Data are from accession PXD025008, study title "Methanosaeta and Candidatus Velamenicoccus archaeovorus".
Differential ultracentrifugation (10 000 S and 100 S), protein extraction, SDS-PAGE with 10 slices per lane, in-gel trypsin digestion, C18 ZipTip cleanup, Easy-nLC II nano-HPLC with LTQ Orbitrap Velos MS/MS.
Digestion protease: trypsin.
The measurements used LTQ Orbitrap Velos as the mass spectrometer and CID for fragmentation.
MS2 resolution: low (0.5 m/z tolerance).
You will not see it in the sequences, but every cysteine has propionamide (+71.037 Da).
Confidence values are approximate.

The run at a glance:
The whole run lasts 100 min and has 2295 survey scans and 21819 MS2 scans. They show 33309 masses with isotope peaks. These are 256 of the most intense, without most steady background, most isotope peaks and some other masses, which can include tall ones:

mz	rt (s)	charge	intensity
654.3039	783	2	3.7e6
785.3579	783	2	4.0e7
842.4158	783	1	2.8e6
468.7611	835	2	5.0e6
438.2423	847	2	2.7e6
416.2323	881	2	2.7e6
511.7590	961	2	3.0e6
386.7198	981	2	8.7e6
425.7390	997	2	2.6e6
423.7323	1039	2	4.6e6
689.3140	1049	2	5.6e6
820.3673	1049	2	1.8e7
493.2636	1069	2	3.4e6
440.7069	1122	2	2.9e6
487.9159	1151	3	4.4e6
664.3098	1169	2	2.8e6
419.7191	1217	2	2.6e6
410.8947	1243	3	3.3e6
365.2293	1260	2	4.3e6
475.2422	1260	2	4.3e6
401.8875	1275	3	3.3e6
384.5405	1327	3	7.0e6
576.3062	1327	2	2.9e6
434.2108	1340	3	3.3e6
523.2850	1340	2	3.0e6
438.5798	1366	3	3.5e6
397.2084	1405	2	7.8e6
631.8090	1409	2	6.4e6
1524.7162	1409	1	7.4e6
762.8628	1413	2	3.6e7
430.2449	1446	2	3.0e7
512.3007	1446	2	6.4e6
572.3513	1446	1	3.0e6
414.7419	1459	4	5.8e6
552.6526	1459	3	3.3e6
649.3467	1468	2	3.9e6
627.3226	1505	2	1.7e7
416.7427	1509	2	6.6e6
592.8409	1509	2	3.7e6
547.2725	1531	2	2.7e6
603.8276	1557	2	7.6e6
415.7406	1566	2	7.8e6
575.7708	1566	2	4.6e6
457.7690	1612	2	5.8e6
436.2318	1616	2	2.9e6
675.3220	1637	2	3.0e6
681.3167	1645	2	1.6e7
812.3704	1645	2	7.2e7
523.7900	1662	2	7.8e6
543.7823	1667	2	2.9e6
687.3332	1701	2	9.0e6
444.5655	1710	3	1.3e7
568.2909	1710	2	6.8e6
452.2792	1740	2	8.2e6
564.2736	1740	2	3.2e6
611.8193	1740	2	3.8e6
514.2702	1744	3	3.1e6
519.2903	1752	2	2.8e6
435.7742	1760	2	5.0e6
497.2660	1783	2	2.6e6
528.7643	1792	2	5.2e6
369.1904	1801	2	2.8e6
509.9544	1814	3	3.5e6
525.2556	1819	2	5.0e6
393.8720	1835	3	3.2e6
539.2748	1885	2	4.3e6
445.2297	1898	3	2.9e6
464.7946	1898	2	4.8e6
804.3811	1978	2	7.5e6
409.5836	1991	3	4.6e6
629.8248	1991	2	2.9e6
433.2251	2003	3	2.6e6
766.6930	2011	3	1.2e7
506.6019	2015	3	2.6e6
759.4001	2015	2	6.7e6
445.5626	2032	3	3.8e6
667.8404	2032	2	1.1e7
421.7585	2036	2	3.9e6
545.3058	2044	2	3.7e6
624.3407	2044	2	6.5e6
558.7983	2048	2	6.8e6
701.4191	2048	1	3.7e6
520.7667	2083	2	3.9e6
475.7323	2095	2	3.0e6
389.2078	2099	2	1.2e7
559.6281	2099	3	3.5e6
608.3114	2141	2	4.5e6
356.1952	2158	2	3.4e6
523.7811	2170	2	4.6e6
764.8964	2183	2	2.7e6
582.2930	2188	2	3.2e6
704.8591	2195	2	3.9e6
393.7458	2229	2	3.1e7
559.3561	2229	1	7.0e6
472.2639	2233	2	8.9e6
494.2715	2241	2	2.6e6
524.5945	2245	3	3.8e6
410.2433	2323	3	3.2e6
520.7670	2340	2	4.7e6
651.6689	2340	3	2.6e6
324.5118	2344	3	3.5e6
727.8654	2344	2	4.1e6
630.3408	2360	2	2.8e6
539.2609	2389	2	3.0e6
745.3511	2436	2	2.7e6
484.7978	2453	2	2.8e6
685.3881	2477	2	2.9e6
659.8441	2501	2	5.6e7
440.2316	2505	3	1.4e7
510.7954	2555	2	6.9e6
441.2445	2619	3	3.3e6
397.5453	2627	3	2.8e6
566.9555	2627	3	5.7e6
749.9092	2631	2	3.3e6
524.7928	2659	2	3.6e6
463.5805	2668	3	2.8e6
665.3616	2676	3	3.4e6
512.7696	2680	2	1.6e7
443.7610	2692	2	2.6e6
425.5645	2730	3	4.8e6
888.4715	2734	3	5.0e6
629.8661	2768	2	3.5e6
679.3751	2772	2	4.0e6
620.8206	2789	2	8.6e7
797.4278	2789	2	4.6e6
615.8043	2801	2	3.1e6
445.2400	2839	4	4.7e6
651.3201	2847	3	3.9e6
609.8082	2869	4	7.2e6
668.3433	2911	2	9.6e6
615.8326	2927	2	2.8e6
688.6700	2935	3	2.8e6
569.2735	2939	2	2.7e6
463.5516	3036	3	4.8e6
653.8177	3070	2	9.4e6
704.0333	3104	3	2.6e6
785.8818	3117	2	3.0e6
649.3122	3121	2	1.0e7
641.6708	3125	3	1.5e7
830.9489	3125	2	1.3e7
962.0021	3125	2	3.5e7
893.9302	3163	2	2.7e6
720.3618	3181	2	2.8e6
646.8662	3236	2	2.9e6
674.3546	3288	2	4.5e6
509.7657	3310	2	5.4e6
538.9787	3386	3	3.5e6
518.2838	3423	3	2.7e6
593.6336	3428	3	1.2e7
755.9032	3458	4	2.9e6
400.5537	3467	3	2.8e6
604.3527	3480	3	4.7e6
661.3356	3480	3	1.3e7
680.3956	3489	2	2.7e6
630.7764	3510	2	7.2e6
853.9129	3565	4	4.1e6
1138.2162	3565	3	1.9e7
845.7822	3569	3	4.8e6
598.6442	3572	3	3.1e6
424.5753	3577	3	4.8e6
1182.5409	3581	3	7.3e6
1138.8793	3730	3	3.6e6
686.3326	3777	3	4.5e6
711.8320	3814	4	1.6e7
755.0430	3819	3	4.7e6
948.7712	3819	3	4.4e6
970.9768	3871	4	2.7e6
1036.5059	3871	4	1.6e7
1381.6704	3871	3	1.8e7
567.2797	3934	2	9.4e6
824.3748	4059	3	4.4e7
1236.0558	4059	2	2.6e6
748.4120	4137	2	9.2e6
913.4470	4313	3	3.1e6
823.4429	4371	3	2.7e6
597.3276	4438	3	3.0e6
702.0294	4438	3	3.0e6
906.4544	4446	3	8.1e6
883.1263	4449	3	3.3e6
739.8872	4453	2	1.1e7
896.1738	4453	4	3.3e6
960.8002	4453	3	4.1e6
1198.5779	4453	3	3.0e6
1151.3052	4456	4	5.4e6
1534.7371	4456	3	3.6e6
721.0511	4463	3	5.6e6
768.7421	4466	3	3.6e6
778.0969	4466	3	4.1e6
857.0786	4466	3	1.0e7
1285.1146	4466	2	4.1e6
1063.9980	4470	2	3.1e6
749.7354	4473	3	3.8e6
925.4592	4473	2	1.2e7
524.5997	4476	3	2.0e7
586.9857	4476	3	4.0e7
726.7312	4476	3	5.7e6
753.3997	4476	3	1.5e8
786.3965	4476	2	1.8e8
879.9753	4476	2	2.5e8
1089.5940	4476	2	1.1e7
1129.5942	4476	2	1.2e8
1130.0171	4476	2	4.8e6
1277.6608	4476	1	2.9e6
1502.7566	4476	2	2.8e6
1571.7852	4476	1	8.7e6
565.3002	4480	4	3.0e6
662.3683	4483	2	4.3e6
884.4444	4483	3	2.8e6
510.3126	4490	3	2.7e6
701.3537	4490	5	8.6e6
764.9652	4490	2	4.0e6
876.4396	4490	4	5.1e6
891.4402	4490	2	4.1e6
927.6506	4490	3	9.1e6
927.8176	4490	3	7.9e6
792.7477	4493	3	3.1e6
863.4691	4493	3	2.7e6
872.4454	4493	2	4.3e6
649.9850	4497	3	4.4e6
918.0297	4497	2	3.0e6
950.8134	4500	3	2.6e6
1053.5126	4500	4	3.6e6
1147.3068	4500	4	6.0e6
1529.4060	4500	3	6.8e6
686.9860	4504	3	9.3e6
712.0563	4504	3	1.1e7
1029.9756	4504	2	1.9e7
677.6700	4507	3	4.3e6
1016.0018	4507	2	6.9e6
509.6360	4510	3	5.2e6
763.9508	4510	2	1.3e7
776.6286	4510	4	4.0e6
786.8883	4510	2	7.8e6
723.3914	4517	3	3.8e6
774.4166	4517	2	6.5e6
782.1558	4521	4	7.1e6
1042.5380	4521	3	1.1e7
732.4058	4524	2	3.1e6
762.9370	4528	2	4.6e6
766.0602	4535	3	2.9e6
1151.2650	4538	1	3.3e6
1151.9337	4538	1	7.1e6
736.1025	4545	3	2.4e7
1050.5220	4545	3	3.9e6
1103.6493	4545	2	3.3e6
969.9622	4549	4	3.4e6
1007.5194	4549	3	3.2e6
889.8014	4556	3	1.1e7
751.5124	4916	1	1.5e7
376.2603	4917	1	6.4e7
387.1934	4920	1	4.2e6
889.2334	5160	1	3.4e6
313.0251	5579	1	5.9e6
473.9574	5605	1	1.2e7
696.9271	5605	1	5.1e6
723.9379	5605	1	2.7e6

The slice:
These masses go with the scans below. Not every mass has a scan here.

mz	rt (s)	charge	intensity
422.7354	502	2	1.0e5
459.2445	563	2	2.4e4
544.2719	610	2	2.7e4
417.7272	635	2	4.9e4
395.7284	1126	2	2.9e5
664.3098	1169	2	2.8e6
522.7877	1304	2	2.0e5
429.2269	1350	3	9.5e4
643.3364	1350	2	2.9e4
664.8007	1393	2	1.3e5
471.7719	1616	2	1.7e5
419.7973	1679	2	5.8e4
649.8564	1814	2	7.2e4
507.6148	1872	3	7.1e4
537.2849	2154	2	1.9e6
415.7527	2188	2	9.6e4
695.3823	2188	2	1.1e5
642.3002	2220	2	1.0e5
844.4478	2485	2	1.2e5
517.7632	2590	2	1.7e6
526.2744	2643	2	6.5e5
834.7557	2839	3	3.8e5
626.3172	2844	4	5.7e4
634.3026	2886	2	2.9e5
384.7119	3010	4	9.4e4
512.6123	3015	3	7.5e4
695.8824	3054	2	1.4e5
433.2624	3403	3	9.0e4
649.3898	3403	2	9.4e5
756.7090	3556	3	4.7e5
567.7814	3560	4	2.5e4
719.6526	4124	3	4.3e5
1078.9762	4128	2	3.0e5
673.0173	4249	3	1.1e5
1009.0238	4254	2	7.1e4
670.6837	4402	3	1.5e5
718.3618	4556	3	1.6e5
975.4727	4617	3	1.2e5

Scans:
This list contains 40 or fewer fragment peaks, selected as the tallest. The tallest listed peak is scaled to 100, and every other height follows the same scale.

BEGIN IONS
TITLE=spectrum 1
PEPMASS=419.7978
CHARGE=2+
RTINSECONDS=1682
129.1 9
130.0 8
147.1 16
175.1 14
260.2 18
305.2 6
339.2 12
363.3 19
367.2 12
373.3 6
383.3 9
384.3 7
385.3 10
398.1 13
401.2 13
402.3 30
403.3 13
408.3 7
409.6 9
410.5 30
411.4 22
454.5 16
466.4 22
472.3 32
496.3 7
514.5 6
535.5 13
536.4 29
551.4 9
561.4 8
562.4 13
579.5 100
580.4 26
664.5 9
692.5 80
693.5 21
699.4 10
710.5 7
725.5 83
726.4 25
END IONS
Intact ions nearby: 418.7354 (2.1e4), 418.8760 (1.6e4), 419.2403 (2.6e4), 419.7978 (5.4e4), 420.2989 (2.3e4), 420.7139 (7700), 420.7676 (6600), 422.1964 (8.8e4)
Assignment: RLPVILK
Assignment confidence: probable, 95%
Ion assignments: 129.1 -> a1 or y1-H2O | 147.1 -> y1 | 260.2 -> y2 | 339.2 -> a3 | 367.2 -> b3 | 373.3 -> y3 | 410.5 -> precursor-H2O^2+ | 466.4 -> b4 | 472.3 -> y4 | 561.4 -> b5-H2O | 562.4 -> b5-NH3 | 579.5 -> b5 | 580.4 -> b5 M+1 | 664.5 -> a6 or y6-H2O | 692.5 -> b6 | 693.5 -> b6 M+1

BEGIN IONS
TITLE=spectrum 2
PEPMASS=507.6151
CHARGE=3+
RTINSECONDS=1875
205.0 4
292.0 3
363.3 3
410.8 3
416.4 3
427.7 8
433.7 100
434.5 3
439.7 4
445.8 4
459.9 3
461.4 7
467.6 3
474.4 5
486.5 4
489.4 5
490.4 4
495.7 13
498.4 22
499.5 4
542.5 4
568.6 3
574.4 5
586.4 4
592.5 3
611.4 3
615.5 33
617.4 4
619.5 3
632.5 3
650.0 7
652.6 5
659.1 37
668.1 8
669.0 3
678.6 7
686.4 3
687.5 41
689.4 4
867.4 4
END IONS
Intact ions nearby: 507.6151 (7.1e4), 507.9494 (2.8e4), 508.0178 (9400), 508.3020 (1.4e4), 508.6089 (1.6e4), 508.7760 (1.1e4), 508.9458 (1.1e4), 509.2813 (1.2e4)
Assignment: FGSPTITKDGVTVAK
Assignment confidence: secure, 99%
Ion assignments: 205.0 -> b2 | 433.7 -> y13-H2O^3+ | 459.9 -> y9^2+ | 474.4 -> b9^2+ | 574.4 -> y6 | 615.5 -> y12^2+ | 652.6 -> b13^2+ | 659.1 -> y13^2+ | 687.5 -> y14^2+ | 689.4 -> y7

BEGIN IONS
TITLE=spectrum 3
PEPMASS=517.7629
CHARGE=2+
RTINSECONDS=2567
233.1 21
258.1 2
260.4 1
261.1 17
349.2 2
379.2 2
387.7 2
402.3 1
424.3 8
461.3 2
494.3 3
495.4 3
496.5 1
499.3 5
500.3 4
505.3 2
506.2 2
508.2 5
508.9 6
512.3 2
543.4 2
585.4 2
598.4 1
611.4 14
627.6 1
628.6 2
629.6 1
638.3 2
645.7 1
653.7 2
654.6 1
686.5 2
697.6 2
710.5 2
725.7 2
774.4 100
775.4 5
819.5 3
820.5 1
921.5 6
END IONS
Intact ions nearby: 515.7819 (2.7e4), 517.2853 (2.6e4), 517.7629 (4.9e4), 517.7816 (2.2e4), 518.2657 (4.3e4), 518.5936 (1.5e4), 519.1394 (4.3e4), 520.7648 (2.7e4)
Assignment: LFYVYSDK
Assignment confidence: secure, 99%
Ion assignments: 233.1 -> a2 | 261.1 -> b2 | 349.2 -> y3 | 387.7 -> y6^2+ | 424.3 -> b3 | 494.3 -> y4-H2O | 508.9 -> precursor-H2O^2+ | 611.4 -> y5 | 774.4 -> y6 | 775.4 -> y6 M+1 | 921.5 -> y7

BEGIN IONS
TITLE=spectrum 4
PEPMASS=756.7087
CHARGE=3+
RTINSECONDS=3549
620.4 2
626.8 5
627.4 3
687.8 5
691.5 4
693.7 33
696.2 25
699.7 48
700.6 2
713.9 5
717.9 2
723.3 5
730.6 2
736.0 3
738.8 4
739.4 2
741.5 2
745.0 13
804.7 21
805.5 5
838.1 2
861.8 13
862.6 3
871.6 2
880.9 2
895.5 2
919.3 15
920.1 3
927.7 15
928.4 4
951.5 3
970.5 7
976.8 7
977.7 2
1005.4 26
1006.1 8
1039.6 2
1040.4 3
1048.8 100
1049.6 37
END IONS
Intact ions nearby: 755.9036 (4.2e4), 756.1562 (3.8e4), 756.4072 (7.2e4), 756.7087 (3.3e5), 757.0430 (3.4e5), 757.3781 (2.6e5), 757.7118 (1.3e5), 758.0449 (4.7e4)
Assignment: TASGDDNPEEYRVTLFVNIK
Assignment confidence: secure, 99%
Ion assignments: 691.5 -> y11^2+ | 699.7 -> y18^3+ | 804.7 -> y13^2+ | 861.8 -> y14^2+ | 919.3 -> y15^2+ | 1005.4 -> y17^2+ or b18^2+ | 1048.8 -> y18^2+

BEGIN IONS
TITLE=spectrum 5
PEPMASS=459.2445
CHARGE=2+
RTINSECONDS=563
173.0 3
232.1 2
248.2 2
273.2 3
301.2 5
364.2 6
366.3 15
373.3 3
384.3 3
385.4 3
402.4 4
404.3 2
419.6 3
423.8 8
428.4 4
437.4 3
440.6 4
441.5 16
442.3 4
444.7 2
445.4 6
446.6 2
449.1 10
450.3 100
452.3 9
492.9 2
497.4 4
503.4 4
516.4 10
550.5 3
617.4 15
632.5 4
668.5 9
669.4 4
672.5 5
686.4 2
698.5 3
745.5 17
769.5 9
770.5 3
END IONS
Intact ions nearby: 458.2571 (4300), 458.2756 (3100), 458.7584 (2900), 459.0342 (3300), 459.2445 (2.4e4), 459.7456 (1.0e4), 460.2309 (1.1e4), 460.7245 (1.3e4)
Assignment: ATGATANVGR
Assignment confidence: secure, 99%
Ion assignments: 232.1 -> y2 | 273.2 -> a4 | 301.2 -> b4 | 373.3 -> y8^2+ | 384.3 -> b5-H2O | 402.4 -> b5 | 423.8 -> y9^2+ | 445.4 -> y4 | 450.3 -> precursor-H2O^2+ | 516.4 -> y5 | 617.4 -> y6 | 668.5 -> b8-H2O | 686.4 -> b8 | 745.5 -> y8

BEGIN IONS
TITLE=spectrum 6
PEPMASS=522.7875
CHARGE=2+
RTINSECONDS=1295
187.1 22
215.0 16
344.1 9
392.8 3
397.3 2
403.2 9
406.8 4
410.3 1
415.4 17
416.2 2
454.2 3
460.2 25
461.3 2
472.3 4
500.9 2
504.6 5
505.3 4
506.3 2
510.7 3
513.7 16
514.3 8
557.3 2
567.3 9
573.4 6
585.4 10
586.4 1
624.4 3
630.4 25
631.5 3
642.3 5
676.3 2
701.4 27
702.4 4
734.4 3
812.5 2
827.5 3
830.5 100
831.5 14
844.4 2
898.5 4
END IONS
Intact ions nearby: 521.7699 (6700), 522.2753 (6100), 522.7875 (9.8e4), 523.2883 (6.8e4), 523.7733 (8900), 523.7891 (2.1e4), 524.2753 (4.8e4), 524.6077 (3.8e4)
Assignment: TIEAGLGGQAK
Assignment confidence: secure, 99%
Ion assignments: 187.1 -> a2 | 215.0 -> b2 | 344.1 -> b3 | 397.3 -> b4-H2O | 403.2 -> y4 | 406.8 -> y9-H2O^2+ | 454.2 -> b5-H2O | 460.2 -> y5 | 461.3 -> y5 M+1 | 472.3 -> b5 | 513.7 -> precursor-H2O^2+ | 557.3 -> a6 | 567.3 -> b6-H2O | 573.4 -> y6 | 585.4 -> b6 | 586.4 -> b6 M+1 | 624.4 -> b7-H2O | 630.4 -> y7 | 631.5 -> y7 M+1 | 642.3 -> b7 | 701.4 -> y8 | 702.4 -> y8 M+1 | 827.5 -> b9 | 830.5 -> y9 | 831.5 -> y9 M+1 | 898.5 -> b10

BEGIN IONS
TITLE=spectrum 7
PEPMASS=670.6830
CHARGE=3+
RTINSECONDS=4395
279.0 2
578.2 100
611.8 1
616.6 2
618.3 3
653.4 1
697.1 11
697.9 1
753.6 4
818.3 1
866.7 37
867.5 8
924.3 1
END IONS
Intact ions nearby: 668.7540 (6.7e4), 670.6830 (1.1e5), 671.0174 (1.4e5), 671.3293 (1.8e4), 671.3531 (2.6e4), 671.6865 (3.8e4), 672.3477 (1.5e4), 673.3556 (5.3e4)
Assignment: YDPEIGIFGMDVSVALKR
Assignment confidence: probable, 90%
Ion assignments: 279.0 -> b2 | 578.2 -> y16^3+ | 616.6 -> y17^3+ | 618.3 -> b5 | 697.1 -> y13^2+ | 866.7 -> y16^2+

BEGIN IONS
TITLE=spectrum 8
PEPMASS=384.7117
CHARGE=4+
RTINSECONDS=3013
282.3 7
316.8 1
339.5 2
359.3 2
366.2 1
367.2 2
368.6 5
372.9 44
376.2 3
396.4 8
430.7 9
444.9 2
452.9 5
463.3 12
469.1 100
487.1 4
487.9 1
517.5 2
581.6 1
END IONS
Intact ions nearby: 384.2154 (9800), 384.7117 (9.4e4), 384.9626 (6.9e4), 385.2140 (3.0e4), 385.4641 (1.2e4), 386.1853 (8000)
Assignment: MDKQEIIDFIKR
Assignment confidence: secure, 99%
Ion assignments: 282.3 -> y4^2+ | 372.9 -> b6^2+ | 396.4 -> y6^2+ | 430.7 -> y10^3+ | 452.9 -> y7^2+ | 463.3 -> y11-H2O^3+ or y11-NH3^3+ | 469.1 -> y11^3+ | 487.1 -> b8^2+ | 517.5 -> y8^2+

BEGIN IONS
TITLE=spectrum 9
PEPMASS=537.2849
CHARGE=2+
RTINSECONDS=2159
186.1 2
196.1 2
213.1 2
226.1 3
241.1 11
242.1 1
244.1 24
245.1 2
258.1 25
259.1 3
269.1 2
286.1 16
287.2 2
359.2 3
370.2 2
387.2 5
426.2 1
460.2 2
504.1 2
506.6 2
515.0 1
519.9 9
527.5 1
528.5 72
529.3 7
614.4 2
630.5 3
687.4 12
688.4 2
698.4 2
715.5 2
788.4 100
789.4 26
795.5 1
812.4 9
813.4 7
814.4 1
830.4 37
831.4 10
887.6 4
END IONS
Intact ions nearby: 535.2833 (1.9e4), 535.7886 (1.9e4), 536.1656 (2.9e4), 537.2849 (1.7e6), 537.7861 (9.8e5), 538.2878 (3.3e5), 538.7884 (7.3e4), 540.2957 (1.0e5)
Assignment: no reliable match

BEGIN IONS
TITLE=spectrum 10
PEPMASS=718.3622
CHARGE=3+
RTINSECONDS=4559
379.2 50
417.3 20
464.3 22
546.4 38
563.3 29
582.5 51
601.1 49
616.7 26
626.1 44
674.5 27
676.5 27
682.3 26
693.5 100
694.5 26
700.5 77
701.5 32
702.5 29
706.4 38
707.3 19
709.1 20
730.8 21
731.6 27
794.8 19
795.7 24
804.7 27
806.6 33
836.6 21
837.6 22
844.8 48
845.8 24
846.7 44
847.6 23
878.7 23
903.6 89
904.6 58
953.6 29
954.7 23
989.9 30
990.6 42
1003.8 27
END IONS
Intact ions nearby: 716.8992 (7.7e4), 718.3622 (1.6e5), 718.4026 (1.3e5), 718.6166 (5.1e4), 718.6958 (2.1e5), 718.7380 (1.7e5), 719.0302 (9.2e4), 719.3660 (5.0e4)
Assignment: FAENPSAWSPLFLFEEIR
Assignment confidence: secure, 99%
Ion assignments: 417.3 -> y3 | 546.4 -> y4 | 582.5 -> y9^2+ | 601.1 -> b11^2+ | 626.1 -> y10^2+ | 674.5 -> b12^2+ | 693.5 -> y5 | 694.5 -> y5 M+1 | 795.7 -> b14-H2O^2+ | 804.7 -> b14^2+ | 806.6 -> y6 | 837.6 -> y14-H2O^2+ | 846.7 -> y14^2+ | 903.6 -> y15^2+ or b8 | 953.6 -> y7 | 990.6 -> b9 | 1003.8 -> y17^2+

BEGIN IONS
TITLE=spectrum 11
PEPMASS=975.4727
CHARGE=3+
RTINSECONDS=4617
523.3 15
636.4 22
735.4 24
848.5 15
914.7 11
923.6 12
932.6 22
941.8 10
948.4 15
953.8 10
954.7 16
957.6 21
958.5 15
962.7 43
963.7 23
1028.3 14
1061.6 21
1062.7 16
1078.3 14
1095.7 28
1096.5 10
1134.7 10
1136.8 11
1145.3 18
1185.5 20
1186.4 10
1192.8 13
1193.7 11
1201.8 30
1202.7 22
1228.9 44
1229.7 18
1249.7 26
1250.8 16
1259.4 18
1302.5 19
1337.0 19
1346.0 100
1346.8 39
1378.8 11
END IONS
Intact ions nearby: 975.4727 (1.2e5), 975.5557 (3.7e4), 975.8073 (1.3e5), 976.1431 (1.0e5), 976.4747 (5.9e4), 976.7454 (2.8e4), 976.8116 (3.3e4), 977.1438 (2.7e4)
Assignment: SM(ox)SFSTDVTAFKEVEGMVNLVLDNFK
Assignment confidence: secure, 99%
Ion assignments: 523.3 -> y4 | 636.4 -> y5 | 735.4 -> y6 | 848.5 -> y7 | 923.6 -> b17-H2O^2+ | 932.6 -> b17^2+ or y16-H2O^2+ | 941.8 -> y16^2+ | 962.7 -> y8 | 963.7 -> y8 M+1 | 1061.6 -> y9 | 1062.7 -> y9 M+1 | 1095.7 -> b20^2+ | 1134.7 -> y20^2+ | 1145.3 -> b21^2+ | 1185.5 -> y21^2+ | 1192.8 -> y10 or b22-H2O^2+ | 1201.8 -> b22^2+ | 1228.9 -> y22^2+ | 1249.7 -> y11 | 1250.8 -> y11 M+1 | 1259.4 -> b23^2+ | 1302.5 -> y23^2+ | 1346.0 -> y24^2+ | 1378.8 -> y12

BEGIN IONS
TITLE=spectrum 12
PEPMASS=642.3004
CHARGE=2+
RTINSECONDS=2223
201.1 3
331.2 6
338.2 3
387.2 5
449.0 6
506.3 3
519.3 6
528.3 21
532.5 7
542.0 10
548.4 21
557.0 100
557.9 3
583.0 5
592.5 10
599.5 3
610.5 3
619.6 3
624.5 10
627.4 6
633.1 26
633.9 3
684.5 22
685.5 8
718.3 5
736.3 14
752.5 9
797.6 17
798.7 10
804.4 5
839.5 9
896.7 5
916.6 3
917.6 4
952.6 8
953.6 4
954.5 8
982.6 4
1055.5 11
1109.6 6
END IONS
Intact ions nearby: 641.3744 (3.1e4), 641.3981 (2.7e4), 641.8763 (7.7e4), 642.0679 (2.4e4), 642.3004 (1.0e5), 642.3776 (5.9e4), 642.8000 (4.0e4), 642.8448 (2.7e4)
Assignment: DITDSGM(ox)PLYR
Assignment confidence: secure, 99%
Ion assignments: 201.1 -> a2 | 338.2 -> y2 | 519.3 -> y9-H2O^2+ | 528.3 -> y9^2+ | 548.4 -> y4 | 633.1 -> precursor-H2O^2+ | 718.3 -> b7-H2O | 736.3 -> b7 | 752.5 -> y6 | 839.5 -> y7 | 954.5 -> y8 | 1055.5 -> y9 | 1109.6 -> b10

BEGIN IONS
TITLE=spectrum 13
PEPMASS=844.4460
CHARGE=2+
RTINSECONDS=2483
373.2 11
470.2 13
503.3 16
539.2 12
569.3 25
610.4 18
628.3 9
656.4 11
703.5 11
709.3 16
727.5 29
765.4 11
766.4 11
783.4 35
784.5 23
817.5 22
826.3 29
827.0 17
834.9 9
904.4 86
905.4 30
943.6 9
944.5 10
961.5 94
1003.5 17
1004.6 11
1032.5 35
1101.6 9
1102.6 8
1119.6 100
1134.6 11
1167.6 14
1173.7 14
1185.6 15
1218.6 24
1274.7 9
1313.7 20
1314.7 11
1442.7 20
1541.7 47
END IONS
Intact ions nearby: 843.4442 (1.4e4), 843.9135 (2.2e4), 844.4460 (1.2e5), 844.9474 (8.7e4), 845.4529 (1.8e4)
Assignment: VLDAAVSAGSNSIQEVK
Assignment confidence: secure, 99%
Ion assignments: 470.2 -> b5 | 503.3 -> y4 | 569.3 -> b6 | 628.3 -> a7 | 656.4 -> b7 | 703.5 -> y6 | 709.3 -> b8-H2O | 727.5 -> b8 | 817.5 -> y7 | 904.4 -> y8 | 905.4 -> y8 M+1 | 944.5 -> y9-NH3 | 961.5 -> y9 | 1032.5 -> y10 | 1119.6 -> y11 | 1167.6 -> b13-H2O | 1185.6 -> b13 | 1218.6 -> y12 | 1313.7 -> b14 | 1314.7 -> b14 M+1 | 1442.7 -> b15 | 1541.7 -> b16

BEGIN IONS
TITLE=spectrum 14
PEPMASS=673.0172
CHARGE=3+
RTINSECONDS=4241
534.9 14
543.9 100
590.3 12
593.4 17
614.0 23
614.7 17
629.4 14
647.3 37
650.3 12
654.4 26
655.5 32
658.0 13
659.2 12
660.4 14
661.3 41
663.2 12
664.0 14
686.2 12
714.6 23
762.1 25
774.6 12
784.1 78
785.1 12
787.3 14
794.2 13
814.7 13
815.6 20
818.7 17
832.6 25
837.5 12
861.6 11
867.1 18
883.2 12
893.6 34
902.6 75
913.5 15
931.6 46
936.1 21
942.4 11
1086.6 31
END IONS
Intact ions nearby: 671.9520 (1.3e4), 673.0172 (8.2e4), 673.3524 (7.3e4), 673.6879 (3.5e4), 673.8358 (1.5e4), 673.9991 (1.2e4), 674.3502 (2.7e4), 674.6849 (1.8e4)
Assignment: NVATGFLEVPQTIGQEWK
Assignment confidence: probable, 90%
Ion assignments: 543.9 -> y9^2+ | 590.3 -> y4 or b6 | 593.4 -> y10^2+ | 629.4 -> b12^2+ or y5-H2O | 647.3 -> y5 | 658.0 -> y11^2+ | 686.2 -> b13^2+ | 714.6 -> y12^2+ or b14^2+ | 832.6 -> b8 | 861.6 -> y7 | 867.1 -> y15^2+ | 902.6 -> y16^2+ | 913.5 -> b9-H2O | 931.6 -> b9 | 936.1 -> b17^2+ | 1086.6 -> y9

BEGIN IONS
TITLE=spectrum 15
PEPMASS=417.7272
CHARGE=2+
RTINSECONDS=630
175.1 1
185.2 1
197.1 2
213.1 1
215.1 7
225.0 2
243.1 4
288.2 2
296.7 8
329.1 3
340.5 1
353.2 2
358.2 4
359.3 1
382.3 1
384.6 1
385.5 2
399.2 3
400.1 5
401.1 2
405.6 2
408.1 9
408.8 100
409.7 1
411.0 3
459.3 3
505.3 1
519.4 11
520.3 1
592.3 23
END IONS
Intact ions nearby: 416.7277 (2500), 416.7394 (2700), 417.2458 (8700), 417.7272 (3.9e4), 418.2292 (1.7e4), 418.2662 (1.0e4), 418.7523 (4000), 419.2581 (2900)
Assignment: EIPHPNK
Assignment confidence: favoured, 65%
Ion assignments: 215.1 -> a2 | 296.7 -> y5^2+ | 358.2 -> y3 | 359.3 -> y3 M+1 | 408.8 -> precursor-H2O^2+ | 459.3 -> b4-H2O | 592.3 -> y5

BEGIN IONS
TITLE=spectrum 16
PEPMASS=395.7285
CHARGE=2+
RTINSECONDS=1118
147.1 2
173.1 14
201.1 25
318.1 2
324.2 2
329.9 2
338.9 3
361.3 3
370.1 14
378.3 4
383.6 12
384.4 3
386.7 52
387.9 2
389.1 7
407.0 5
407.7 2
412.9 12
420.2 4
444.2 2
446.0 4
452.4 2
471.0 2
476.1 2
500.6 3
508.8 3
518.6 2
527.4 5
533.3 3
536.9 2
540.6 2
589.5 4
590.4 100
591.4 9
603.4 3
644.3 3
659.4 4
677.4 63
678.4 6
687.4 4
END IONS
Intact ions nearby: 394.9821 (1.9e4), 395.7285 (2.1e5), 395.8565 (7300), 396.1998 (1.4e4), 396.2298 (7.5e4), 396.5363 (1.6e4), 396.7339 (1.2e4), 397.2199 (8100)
Assignment: ISGGMVVK
Assignment confidence: secure, 99%
Ion assignments: 147.1 -> y1 | 173.1 -> a2 | 201.1 -> b2 | 386.7 -> precursor-H2O^2+ | 527.4 -> b6-H2O | 533.3 -> y5 | 590.4 -> y6 | 591.4 -> y6 M+1 | 644.3 -> b7 | 659.4 -> y7-H2O | 677.4 -> y7 | 678.4 -> y7 M+1

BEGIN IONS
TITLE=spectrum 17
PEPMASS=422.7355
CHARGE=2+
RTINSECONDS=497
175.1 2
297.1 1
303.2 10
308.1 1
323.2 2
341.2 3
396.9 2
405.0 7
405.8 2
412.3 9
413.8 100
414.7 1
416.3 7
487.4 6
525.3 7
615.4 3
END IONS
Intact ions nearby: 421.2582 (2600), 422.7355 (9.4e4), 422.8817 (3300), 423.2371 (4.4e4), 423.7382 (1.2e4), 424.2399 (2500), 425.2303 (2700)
Assignment: QTQALQR
Assignment confidence: secure, 99%
Ion assignments: 175.1 -> y1 | 303.2 -> y2 | 341.2 -> b3-NH3 | 412.3 -> b4-NH3 | 413.8 -> precursor-H2O^2+ | 416.3 -> y3 | 487.4 -> y4 | 525.3 -> b5-NH3 | 615.4 -> y5

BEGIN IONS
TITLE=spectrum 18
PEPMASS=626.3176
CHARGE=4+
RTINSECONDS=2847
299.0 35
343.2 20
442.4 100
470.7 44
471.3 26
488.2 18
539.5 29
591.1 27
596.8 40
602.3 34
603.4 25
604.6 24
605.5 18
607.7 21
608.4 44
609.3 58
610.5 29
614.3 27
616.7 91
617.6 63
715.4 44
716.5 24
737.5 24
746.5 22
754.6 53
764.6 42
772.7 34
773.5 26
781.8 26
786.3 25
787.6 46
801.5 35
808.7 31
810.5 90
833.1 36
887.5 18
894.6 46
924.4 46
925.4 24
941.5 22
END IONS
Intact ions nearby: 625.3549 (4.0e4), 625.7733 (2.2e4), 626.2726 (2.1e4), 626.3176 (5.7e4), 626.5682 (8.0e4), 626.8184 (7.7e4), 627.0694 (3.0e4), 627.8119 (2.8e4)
Assignment: AAVTGDTVGDPYKDTAGPAINPMIK
Assignment confidence: secure, 99%
Ion assignments: 343.2 -> b4 | 442.4 -> y8^2+ | 488.2 -> y4 | 539.5 -> y15^3+ | 596.8 -> y17^3+ | 602.3 -> y5 | 614.3 -> y12^2+ | 715.4 -> y6 or b8 | 737.5 -> b15-H2O^2+ | 746.5 -> b15^2+ | 754.6 -> y22^3+ | 787.6 -> y23^3+ | 808.7 -> y15^2+ | 810.5 -> b17^2+ | 887.5 -> b10 | 894.6 -> y17^2+ or b19^2+

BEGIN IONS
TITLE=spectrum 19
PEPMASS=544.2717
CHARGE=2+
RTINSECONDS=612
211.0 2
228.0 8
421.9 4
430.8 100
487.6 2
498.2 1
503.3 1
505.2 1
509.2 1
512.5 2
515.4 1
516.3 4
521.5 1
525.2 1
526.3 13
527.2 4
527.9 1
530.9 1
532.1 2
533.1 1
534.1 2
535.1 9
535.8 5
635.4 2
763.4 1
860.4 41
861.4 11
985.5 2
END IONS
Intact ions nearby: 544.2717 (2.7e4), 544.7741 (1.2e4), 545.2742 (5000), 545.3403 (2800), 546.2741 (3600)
Assignment: LNPQTDNTGK
Assignment confidence: secure, 99%
Ion assignments: 211.0 -> b2-NH3 | 228.0 -> b2 | 421.9 -> y8-H2O^2+ | 430.8 -> y8^2+ | 516.3 -> y5-H2O | 526.3 -> a5 | 535.1 -> precursor-H2O^2+ | 635.4 -> y6 | 860.4 -> y8 | 861.4 -> y8 M+1

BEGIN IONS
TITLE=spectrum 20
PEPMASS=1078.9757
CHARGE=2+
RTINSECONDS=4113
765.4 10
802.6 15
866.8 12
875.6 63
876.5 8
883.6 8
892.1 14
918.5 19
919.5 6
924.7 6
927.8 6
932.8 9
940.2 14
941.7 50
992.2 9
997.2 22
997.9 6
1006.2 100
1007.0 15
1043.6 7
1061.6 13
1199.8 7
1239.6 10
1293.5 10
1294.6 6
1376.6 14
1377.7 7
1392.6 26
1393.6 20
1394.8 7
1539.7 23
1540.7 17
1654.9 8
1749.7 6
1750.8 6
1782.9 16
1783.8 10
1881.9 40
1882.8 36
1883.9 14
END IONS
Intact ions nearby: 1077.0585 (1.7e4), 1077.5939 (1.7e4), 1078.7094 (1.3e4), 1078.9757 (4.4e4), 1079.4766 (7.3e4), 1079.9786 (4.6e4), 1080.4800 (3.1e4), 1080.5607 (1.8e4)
Assignment: DYEPLYHPDYVFDQVEQ
Assignment confidence: secure, 99%
Ion assignments: 765.4 -> y6 | 875.6 -> y14^2+ | 892.1 -> b14^2+ | 918.5 -> b7 | 919.5 -> b7 M+1 | 940.2 -> y15^2+ | 941.7 -> b15^2+ | 1006.2 -> b16^2+ | 1239.6 -> y10 | 1293.5 -> b10 | 1294.6 -> b10 M+1 | 1376.6 -> y11 | 1377.7 -> y11 M+1 | 1392.6 -> b11 | 1393.6 -> b11 M+1 | 1539.7 -> y12 or b12 | 1654.9 -> b13 | 1749.7 -> y14 | 1750.8 -> y14 M+1 | 1782.9 -> b14 | 1783.8 -> b14 M+1 | 1881.9 -> b15 | 1882.8 -> b15 M+1

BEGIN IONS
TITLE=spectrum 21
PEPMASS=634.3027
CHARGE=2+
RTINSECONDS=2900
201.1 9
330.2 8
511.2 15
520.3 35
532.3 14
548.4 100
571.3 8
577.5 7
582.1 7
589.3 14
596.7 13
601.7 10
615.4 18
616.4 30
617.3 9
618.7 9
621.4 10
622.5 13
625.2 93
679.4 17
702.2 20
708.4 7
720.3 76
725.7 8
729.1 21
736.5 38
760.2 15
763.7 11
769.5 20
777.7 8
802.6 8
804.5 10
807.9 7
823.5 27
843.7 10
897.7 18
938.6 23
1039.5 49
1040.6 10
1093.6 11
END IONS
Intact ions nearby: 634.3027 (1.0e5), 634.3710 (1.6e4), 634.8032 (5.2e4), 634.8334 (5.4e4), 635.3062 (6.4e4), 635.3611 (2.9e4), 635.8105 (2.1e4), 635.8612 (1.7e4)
Against scan 12, this peptide measures about 16.00 Da lighter. The peaks in common include scan 12's y4. Shifted by that mass: that scan's b7 to 720.3, b10 to 1093.6, y6 to 736.5, y7 to 823.5, y8 to 938.6.
Assignment: DITDSGMPLYR
Assignment confidence: secure, 99%
Ion assignments: 201.1 -> a2 | 330.2 -> b3 | 520.3 -> y9^2+ | 532.3 -> b5 | 548.4 -> y4 | 571.3 -> b6-H2O | 589.3 -> b6 | 625.2 -> precursor-H2O^2+ | 679.4 -> y5 | 720.3 -> b7 | 736.5 -> y6 | 823.5 -> y7 | 938.6 -> y8 | 1039.5 -> y9 | 1040.6 -> y9 M+1 | 1093.6 -> b10

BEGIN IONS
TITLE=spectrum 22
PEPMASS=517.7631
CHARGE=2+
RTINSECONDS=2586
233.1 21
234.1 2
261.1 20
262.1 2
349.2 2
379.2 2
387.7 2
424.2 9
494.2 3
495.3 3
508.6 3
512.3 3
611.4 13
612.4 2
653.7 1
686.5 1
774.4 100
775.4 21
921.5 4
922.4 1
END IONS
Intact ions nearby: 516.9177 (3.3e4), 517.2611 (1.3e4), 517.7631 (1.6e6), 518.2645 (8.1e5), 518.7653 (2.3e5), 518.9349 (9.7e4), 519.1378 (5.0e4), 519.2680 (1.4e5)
The same precursor as scan 3 and at about the same time. Shared peaks include that scan's b2, b3, y3, y5, y6, y6^2+ and y7.
Assignment: LFYVYSDK
Assignment confidence: secure, 99%
Ion assignments: 233.1 -> a2 | 261.1 -> b2 | 262.1 -> y2 | 349.2 -> y3 | 387.7 -> y6^2+ | 424.2 -> b3 | 494.2 -> y4-H2O | 508.6 -> precursor-H2O^2+ | 512.3 -> y4 | 611.4 -> y5 | 612.4 -> y5 M+1 | 774.4 -> y6 | 775.4 -> y6 M+1 | 921.5 -> y7 | 922.4 -> y7 M+1

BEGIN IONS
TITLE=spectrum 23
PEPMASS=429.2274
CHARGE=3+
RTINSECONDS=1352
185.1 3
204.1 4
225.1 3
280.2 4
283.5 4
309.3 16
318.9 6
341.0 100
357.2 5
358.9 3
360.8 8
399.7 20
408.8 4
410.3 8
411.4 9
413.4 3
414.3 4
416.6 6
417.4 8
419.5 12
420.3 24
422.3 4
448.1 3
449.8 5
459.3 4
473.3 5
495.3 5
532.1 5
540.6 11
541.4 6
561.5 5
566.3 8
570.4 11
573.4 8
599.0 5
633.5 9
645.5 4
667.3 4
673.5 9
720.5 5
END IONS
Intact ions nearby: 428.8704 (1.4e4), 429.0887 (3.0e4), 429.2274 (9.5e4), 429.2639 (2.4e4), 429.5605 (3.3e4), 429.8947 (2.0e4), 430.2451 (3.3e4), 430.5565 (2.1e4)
Assignment: HAAGTGAFNAAGIK
Assignment confidence: secure, 99%
Ion assignments: 280.2 -> b3 | 357.2 -> b8^2+ | 360.8 -> y7^2+ | 410.3 -> a5 | 414.3 -> b9^2+ | 420.3 -> b5-H2O | 449.8 -> b10^2+ | 459.3 -> y5 | 495.3 -> b6 | 566.3 -> b7 | 570.4 -> b13^2+ | 573.4 -> y6 | 720.5 -> y7

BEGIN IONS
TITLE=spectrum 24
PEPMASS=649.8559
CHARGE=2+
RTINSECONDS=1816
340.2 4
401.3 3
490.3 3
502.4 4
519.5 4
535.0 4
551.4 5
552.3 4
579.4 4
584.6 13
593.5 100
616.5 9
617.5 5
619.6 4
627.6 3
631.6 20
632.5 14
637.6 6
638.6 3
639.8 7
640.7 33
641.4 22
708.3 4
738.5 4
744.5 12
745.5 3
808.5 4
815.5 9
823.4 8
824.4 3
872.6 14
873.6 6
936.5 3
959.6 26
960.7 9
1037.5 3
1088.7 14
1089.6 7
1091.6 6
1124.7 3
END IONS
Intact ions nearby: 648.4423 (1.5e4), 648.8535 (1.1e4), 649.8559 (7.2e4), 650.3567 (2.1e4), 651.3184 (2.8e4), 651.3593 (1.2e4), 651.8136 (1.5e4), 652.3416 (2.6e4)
Assignment: LPESGAQNTIIR
Assignment confidence: secure, 99%
Ion assignments: 340.2 -> b3 | 401.3 -> y3 | 502.4 -> y4 | 584.6 -> y11-H2O^2+ | 593.5 -> y11^2+ | 616.5 -> y5 | 640.7 -> precursor-H2O^2+ | 744.5 -> y6 | 745.5 -> y6 M+1 | 815.5 -> y7 | 872.6 -> y8 | 873.6 -> y8 M+1 | 959.6 -> y9 | 960.7 -> y9 M+1 | 1088.7 -> y10 | 1089.6 -> y10 M+1 | 1124.7 -> b11

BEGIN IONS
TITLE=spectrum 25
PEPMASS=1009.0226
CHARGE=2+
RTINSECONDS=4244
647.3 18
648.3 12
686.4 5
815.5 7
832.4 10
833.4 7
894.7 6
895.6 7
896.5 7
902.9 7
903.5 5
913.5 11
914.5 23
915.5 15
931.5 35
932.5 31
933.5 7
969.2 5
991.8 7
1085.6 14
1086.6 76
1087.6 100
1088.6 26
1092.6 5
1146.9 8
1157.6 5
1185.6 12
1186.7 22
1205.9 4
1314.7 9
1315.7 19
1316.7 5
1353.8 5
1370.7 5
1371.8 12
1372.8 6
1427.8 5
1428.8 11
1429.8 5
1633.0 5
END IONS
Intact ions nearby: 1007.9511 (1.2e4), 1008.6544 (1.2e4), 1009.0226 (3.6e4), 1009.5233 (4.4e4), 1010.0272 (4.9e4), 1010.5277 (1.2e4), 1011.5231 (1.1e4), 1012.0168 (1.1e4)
Same neutral mass as scan 14, in a different charge state and at about the same time. The peaks in common include that scan's b8, b9, y5 and y9.
Assignment: NVATGFLEVPQTIGQEWK
Assignment confidence: probable, 90%
Ion assignments: 647.3 -> y5 | 686.4 -> b7-NH3 | 815.5 -> b8-NH3 | 832.4 -> b8 | 903.5 -> a9 | 913.5 -> b9-H2O | 914.5 -> b9-NH3 | 915.5 -> b9-NH3 M+1 | 931.5 -> b9 | 1086.6 -> y9 | 1185.6 -> y10 | 1314.7 -> y11 | 1353.8 -> b13-NH3 | 1370.7 -> b13

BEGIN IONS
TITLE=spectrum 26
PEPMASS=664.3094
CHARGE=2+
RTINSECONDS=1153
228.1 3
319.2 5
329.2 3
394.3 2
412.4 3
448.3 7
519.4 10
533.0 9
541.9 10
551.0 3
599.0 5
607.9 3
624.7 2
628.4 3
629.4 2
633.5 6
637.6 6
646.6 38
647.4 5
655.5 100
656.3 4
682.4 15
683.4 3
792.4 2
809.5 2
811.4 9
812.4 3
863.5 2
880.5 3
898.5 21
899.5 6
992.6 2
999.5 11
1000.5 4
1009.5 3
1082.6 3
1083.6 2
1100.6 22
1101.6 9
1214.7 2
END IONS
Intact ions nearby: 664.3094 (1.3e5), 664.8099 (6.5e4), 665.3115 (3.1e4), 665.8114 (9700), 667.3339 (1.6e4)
Assignment: INTTSEYAEGSR
Assignment confidence: secure, 99%
Ion assignments: 228.1 -> b2 | 319.2 -> y3 | 329.2 -> b3 | 412.4 -> b4-H2O | 448.3 -> y4 | 519.4 -> y5 | 541.9 -> y10-H2O^2+ | 551.0 -> y10^2+ | 607.9 -> y11^2+ | 628.4 -> b6-H2O | 646.6 -> b6 | 655.5 -> precursor-H2O^2+ | 682.4 -> y6 | 683.4 -> y6 M+1 | 792.4 -> b7-NH3 | 809.5 -> b7 | 811.4 -> y7 | 812.4 -> y7 M+1 | 863.5 -> b8-NH3 | 898.5 -> y8 | 899.5 -> y8 M+1 | 992.6 -> b9-NH3 | 999.5 -> y9 | 1000.5 -> y9 M+1 | 1009.5 -> b9 | 1082.6 -> y10-H2O | 1100.6 -> y10 | 1101.6 -> y10 M+1 | 1214.7 -> y11

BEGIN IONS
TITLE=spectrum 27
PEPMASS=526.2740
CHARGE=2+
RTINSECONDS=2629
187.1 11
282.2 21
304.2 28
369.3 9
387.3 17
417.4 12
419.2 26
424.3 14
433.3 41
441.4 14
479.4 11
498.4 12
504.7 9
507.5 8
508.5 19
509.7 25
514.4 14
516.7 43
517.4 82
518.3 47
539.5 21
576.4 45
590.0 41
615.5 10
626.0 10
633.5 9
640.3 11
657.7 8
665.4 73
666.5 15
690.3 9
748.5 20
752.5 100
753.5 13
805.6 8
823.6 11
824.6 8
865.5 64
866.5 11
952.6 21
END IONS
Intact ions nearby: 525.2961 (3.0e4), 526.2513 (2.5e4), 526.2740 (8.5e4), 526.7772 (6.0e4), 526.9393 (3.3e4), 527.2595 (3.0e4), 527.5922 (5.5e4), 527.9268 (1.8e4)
Assignment: VSLSFVDER
Assignment confidence: secure, 99%
Ion assignments: 187.1 -> b2 | 282.2 -> b3-H2O | 304.2 -> y2 | 369.3 -> b4-H2O | 387.3 -> b4 | 419.2 -> y3 | 433.3 -> y7^2+ | 517.4 -> precursor-H2O^2+ | 518.3 -> y4 | 633.5 -> b6 | 665.4 -> y5 | 666.5 -> y5 M+1 | 748.5 -> b7 | 752.5 -> y6 | 753.5 -> y6 M+1 | 865.5 -> y7 | 866.5 -> y7 M+1 | 952.6 -> y8

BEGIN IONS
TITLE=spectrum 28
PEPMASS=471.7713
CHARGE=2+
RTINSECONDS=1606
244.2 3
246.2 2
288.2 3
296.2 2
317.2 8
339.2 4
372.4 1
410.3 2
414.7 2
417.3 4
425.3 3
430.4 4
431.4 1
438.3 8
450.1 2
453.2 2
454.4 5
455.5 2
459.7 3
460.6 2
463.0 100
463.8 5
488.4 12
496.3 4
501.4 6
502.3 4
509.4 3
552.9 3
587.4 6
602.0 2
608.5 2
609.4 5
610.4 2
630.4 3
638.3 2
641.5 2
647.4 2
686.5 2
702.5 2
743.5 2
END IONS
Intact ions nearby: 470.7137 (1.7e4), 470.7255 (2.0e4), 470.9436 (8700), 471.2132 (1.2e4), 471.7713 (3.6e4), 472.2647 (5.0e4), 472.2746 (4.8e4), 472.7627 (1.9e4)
Assignment: QALEAIAAR
Assignment confidence: secure, 99%
Ion assignments: 317.2 -> y3 | 425.3 -> b4-NH3 | 430.4 -> y4 | 431.4 -> y4 M+1 | 463.0 -> precursor-H2O^2+ | 496.3 -> b5-NH3 | 501.4 -> y5 | 609.4 -> b6-NH3 | 610.4 -> b6-NH3 M+1 | 630.4 -> y6 | 743.5 -> y7

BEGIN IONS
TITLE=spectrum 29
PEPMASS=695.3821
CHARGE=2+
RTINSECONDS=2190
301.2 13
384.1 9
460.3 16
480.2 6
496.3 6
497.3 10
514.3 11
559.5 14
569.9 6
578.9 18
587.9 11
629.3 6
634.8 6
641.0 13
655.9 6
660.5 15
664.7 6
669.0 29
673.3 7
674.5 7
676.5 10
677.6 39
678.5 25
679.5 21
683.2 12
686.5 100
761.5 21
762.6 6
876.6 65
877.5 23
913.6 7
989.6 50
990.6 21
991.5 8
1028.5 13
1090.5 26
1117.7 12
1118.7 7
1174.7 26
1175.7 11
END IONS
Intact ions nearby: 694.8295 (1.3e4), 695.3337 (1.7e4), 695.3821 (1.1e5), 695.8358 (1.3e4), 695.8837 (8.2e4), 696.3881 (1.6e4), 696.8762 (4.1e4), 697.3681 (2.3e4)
Assignment: TNGQLDTTVTVIK
Assignment confidence: secure, 99%
Ion assignments: 384.1 -> b4-NH3 | 460.3 -> y4 | 496.3 -> b5-H2O | 497.3 -> b5-NH3 | 514.3 -> b5 | 559.5 -> y5 or y10^2+ | 578.9 -> y11-H2O^2+ | 587.9 -> y11^2+ | 629.3 -> b6 | 660.5 -> y6 | 686.5 -> precursor-H2O^2+ | 761.5 -> y7 | 762.6 -> y7 M+1 | 876.6 -> y8 | 877.5 -> y8 M+1 | 913.6 -> b9-NH3 | 989.6 -> y9 | 990.6 -> y9 M+1 | 1117.7 -> y10 | 1118.7 -> y10 M+1 | 1174.7 -> y11 | 1175.7 -> y11 M+1

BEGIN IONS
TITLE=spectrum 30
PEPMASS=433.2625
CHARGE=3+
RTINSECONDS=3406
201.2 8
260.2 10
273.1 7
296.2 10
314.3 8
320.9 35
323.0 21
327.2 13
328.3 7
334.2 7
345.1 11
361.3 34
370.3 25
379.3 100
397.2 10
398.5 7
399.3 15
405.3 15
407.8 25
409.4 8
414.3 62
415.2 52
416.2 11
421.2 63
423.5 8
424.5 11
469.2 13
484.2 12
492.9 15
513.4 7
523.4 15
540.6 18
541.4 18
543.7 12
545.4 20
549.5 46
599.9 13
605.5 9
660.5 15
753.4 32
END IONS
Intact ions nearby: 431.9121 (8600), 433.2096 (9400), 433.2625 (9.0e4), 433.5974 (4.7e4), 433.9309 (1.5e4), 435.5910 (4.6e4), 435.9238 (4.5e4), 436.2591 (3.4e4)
Assignment: VTIIGPDLKDVK
Assignment confidence: probable, 90%
Ion assignments: 201.2 -> b2 | 296.2 -> b3-H2O | 314.3 -> b3 | 361.3 -> y3 | 405.3 -> b8^2+ | 407.8 -> y7^2+ | 409.4 -> b4-H2O | 469.2 -> b9^2+ | 492.9 -> y9^2+ | 549.5 -> y10^2+ | 599.9 -> y11^2+

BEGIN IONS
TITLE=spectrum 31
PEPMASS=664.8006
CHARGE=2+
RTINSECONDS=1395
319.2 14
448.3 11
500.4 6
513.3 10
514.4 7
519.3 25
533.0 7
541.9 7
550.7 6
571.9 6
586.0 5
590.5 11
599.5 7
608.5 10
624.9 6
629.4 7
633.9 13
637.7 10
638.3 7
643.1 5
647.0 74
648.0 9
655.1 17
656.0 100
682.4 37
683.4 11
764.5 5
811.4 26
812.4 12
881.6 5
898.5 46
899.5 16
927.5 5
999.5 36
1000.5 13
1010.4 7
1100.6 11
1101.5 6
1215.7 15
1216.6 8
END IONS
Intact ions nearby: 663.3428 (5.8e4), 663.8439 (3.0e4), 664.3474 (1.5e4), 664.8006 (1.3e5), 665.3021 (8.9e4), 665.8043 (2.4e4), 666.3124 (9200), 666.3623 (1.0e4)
Compared with scan 26, this peptide measures about 0.98 Da heavier. Recurring here: that scan's y4, y5, y6, y7, y8, y9, y10 and y10^2+.
Assignment: IN(deam)TTSEYAEGSR
Assignment confidence: secure, 98%
Ion assignments: 319.2 -> y3 | 448.3 -> y4 | 519.3 -> y5 | 541.9 -> y10-H2O^2+ | 550.7 -> y10^2+ | 599.5 -> y11-H2O^2+ | 608.5 -> y11^2+ | 629.4 -> b6-H2O | 656.0 -> precursor-H2O^2+ | 682.4 -> y6 | 683.4 -> y6 M+1 | 811.4 -> y7 | 812.4 -> y7 M+1 | 881.6 -> b8 | 898.5 -> y8 | 899.5 -> y8 M+1 | 999.5 -> y9 | 1000.5 -> y9 M+1 | 1010.4 -> b9 | 1100.6 -> y10 | 1101.5 -> y10 M+1 | 1215.7 -> y11 | 1216.6 -> y11 M+1

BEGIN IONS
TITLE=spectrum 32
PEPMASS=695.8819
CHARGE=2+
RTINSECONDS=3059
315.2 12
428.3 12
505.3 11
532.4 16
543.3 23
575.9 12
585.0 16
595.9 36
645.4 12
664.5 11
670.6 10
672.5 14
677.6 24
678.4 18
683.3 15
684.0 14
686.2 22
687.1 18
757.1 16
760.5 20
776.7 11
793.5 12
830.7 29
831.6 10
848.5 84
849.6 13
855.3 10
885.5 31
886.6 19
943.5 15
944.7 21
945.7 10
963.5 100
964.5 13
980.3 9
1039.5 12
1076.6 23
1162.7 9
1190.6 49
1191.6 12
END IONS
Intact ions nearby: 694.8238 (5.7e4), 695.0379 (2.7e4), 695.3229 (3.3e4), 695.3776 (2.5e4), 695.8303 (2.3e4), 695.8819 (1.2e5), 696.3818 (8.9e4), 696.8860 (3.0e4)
Assignment: TVNIDPGYISLAK
Assignment confidence: probable, 90%
Ion assignments: 315.2 -> b3 | 428.3 -> b4 | 543.3 -> b5 | 595.9 -> y11^2+ | 645.4 -> y12^2+ | 848.5 -> y8 | 849.6 -> y8 M+1 | 963.5 -> y9 | 964.5 -> y9 M+1 | 1076.6 -> y10 | 1190.6 -> y11 | 1191.6 -> y11 M+1

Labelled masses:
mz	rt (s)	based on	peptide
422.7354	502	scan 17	QTQALQR
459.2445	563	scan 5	ATGATANVGR
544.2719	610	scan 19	LNPQTDNTGK
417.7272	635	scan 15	EIPHPNK (uncertain)
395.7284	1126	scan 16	ISGGMVVK
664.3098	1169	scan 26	INTTSEYAEGSR
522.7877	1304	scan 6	TIEAGLGGQAK
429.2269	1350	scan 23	HAAGTGAFNAAGIK
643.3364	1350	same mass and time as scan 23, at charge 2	HAAGTGAFNAAGIK
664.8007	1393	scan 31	IN(deam)TTSEYAEGSR
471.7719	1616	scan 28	QALEAIAAR
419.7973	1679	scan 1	RLPVILK
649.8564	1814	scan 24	LPESGAQNTIIR
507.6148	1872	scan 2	FGSPTITKDGVTVAK
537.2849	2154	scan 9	unknown
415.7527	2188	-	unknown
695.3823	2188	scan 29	TNGQLDTTVTVIK
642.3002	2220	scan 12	DITDSGM(ox)PLYR
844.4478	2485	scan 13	VLDAAVSAGSNSIQEVK
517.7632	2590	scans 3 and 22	LFYVYSDK
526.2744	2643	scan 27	VSLSFVDER
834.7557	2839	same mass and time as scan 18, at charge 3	AAVTGDTVGDPYKDTAGPAINPMIK
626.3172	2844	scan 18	AAVTGDTVGDPYKDTAGPAINPMIK
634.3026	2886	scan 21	DITDSGMPLYR
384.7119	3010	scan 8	MDKQEIIDFIKR
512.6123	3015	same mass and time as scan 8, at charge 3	MDKQEIIDFIKR
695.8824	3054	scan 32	TVNIDPGYISLAK
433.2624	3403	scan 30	VTIIGPDLKDVK
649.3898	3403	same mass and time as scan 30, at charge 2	VTIIGPDLKDVK
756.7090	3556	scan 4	TASGDDNPEEYRVTLFVNIK
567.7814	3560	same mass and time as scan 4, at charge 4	TASGDDNPEEYRVTLFVNIK
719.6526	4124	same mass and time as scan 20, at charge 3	DYEPLYHPDYVFDQVEQ
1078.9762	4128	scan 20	DYEPLYHPDYVFDQVEQ
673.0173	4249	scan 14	NVATGFLEVPQTIGQEWK
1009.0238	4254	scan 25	NVATGFLEVPQTIGQEWK
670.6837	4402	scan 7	YDPEIGIFGMDVSVALKR
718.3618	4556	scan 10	FAENPSAWSPLFLFEEIR
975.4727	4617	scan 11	SM(ox)SFSTDVTAFKEVEGMVNLVLDNFK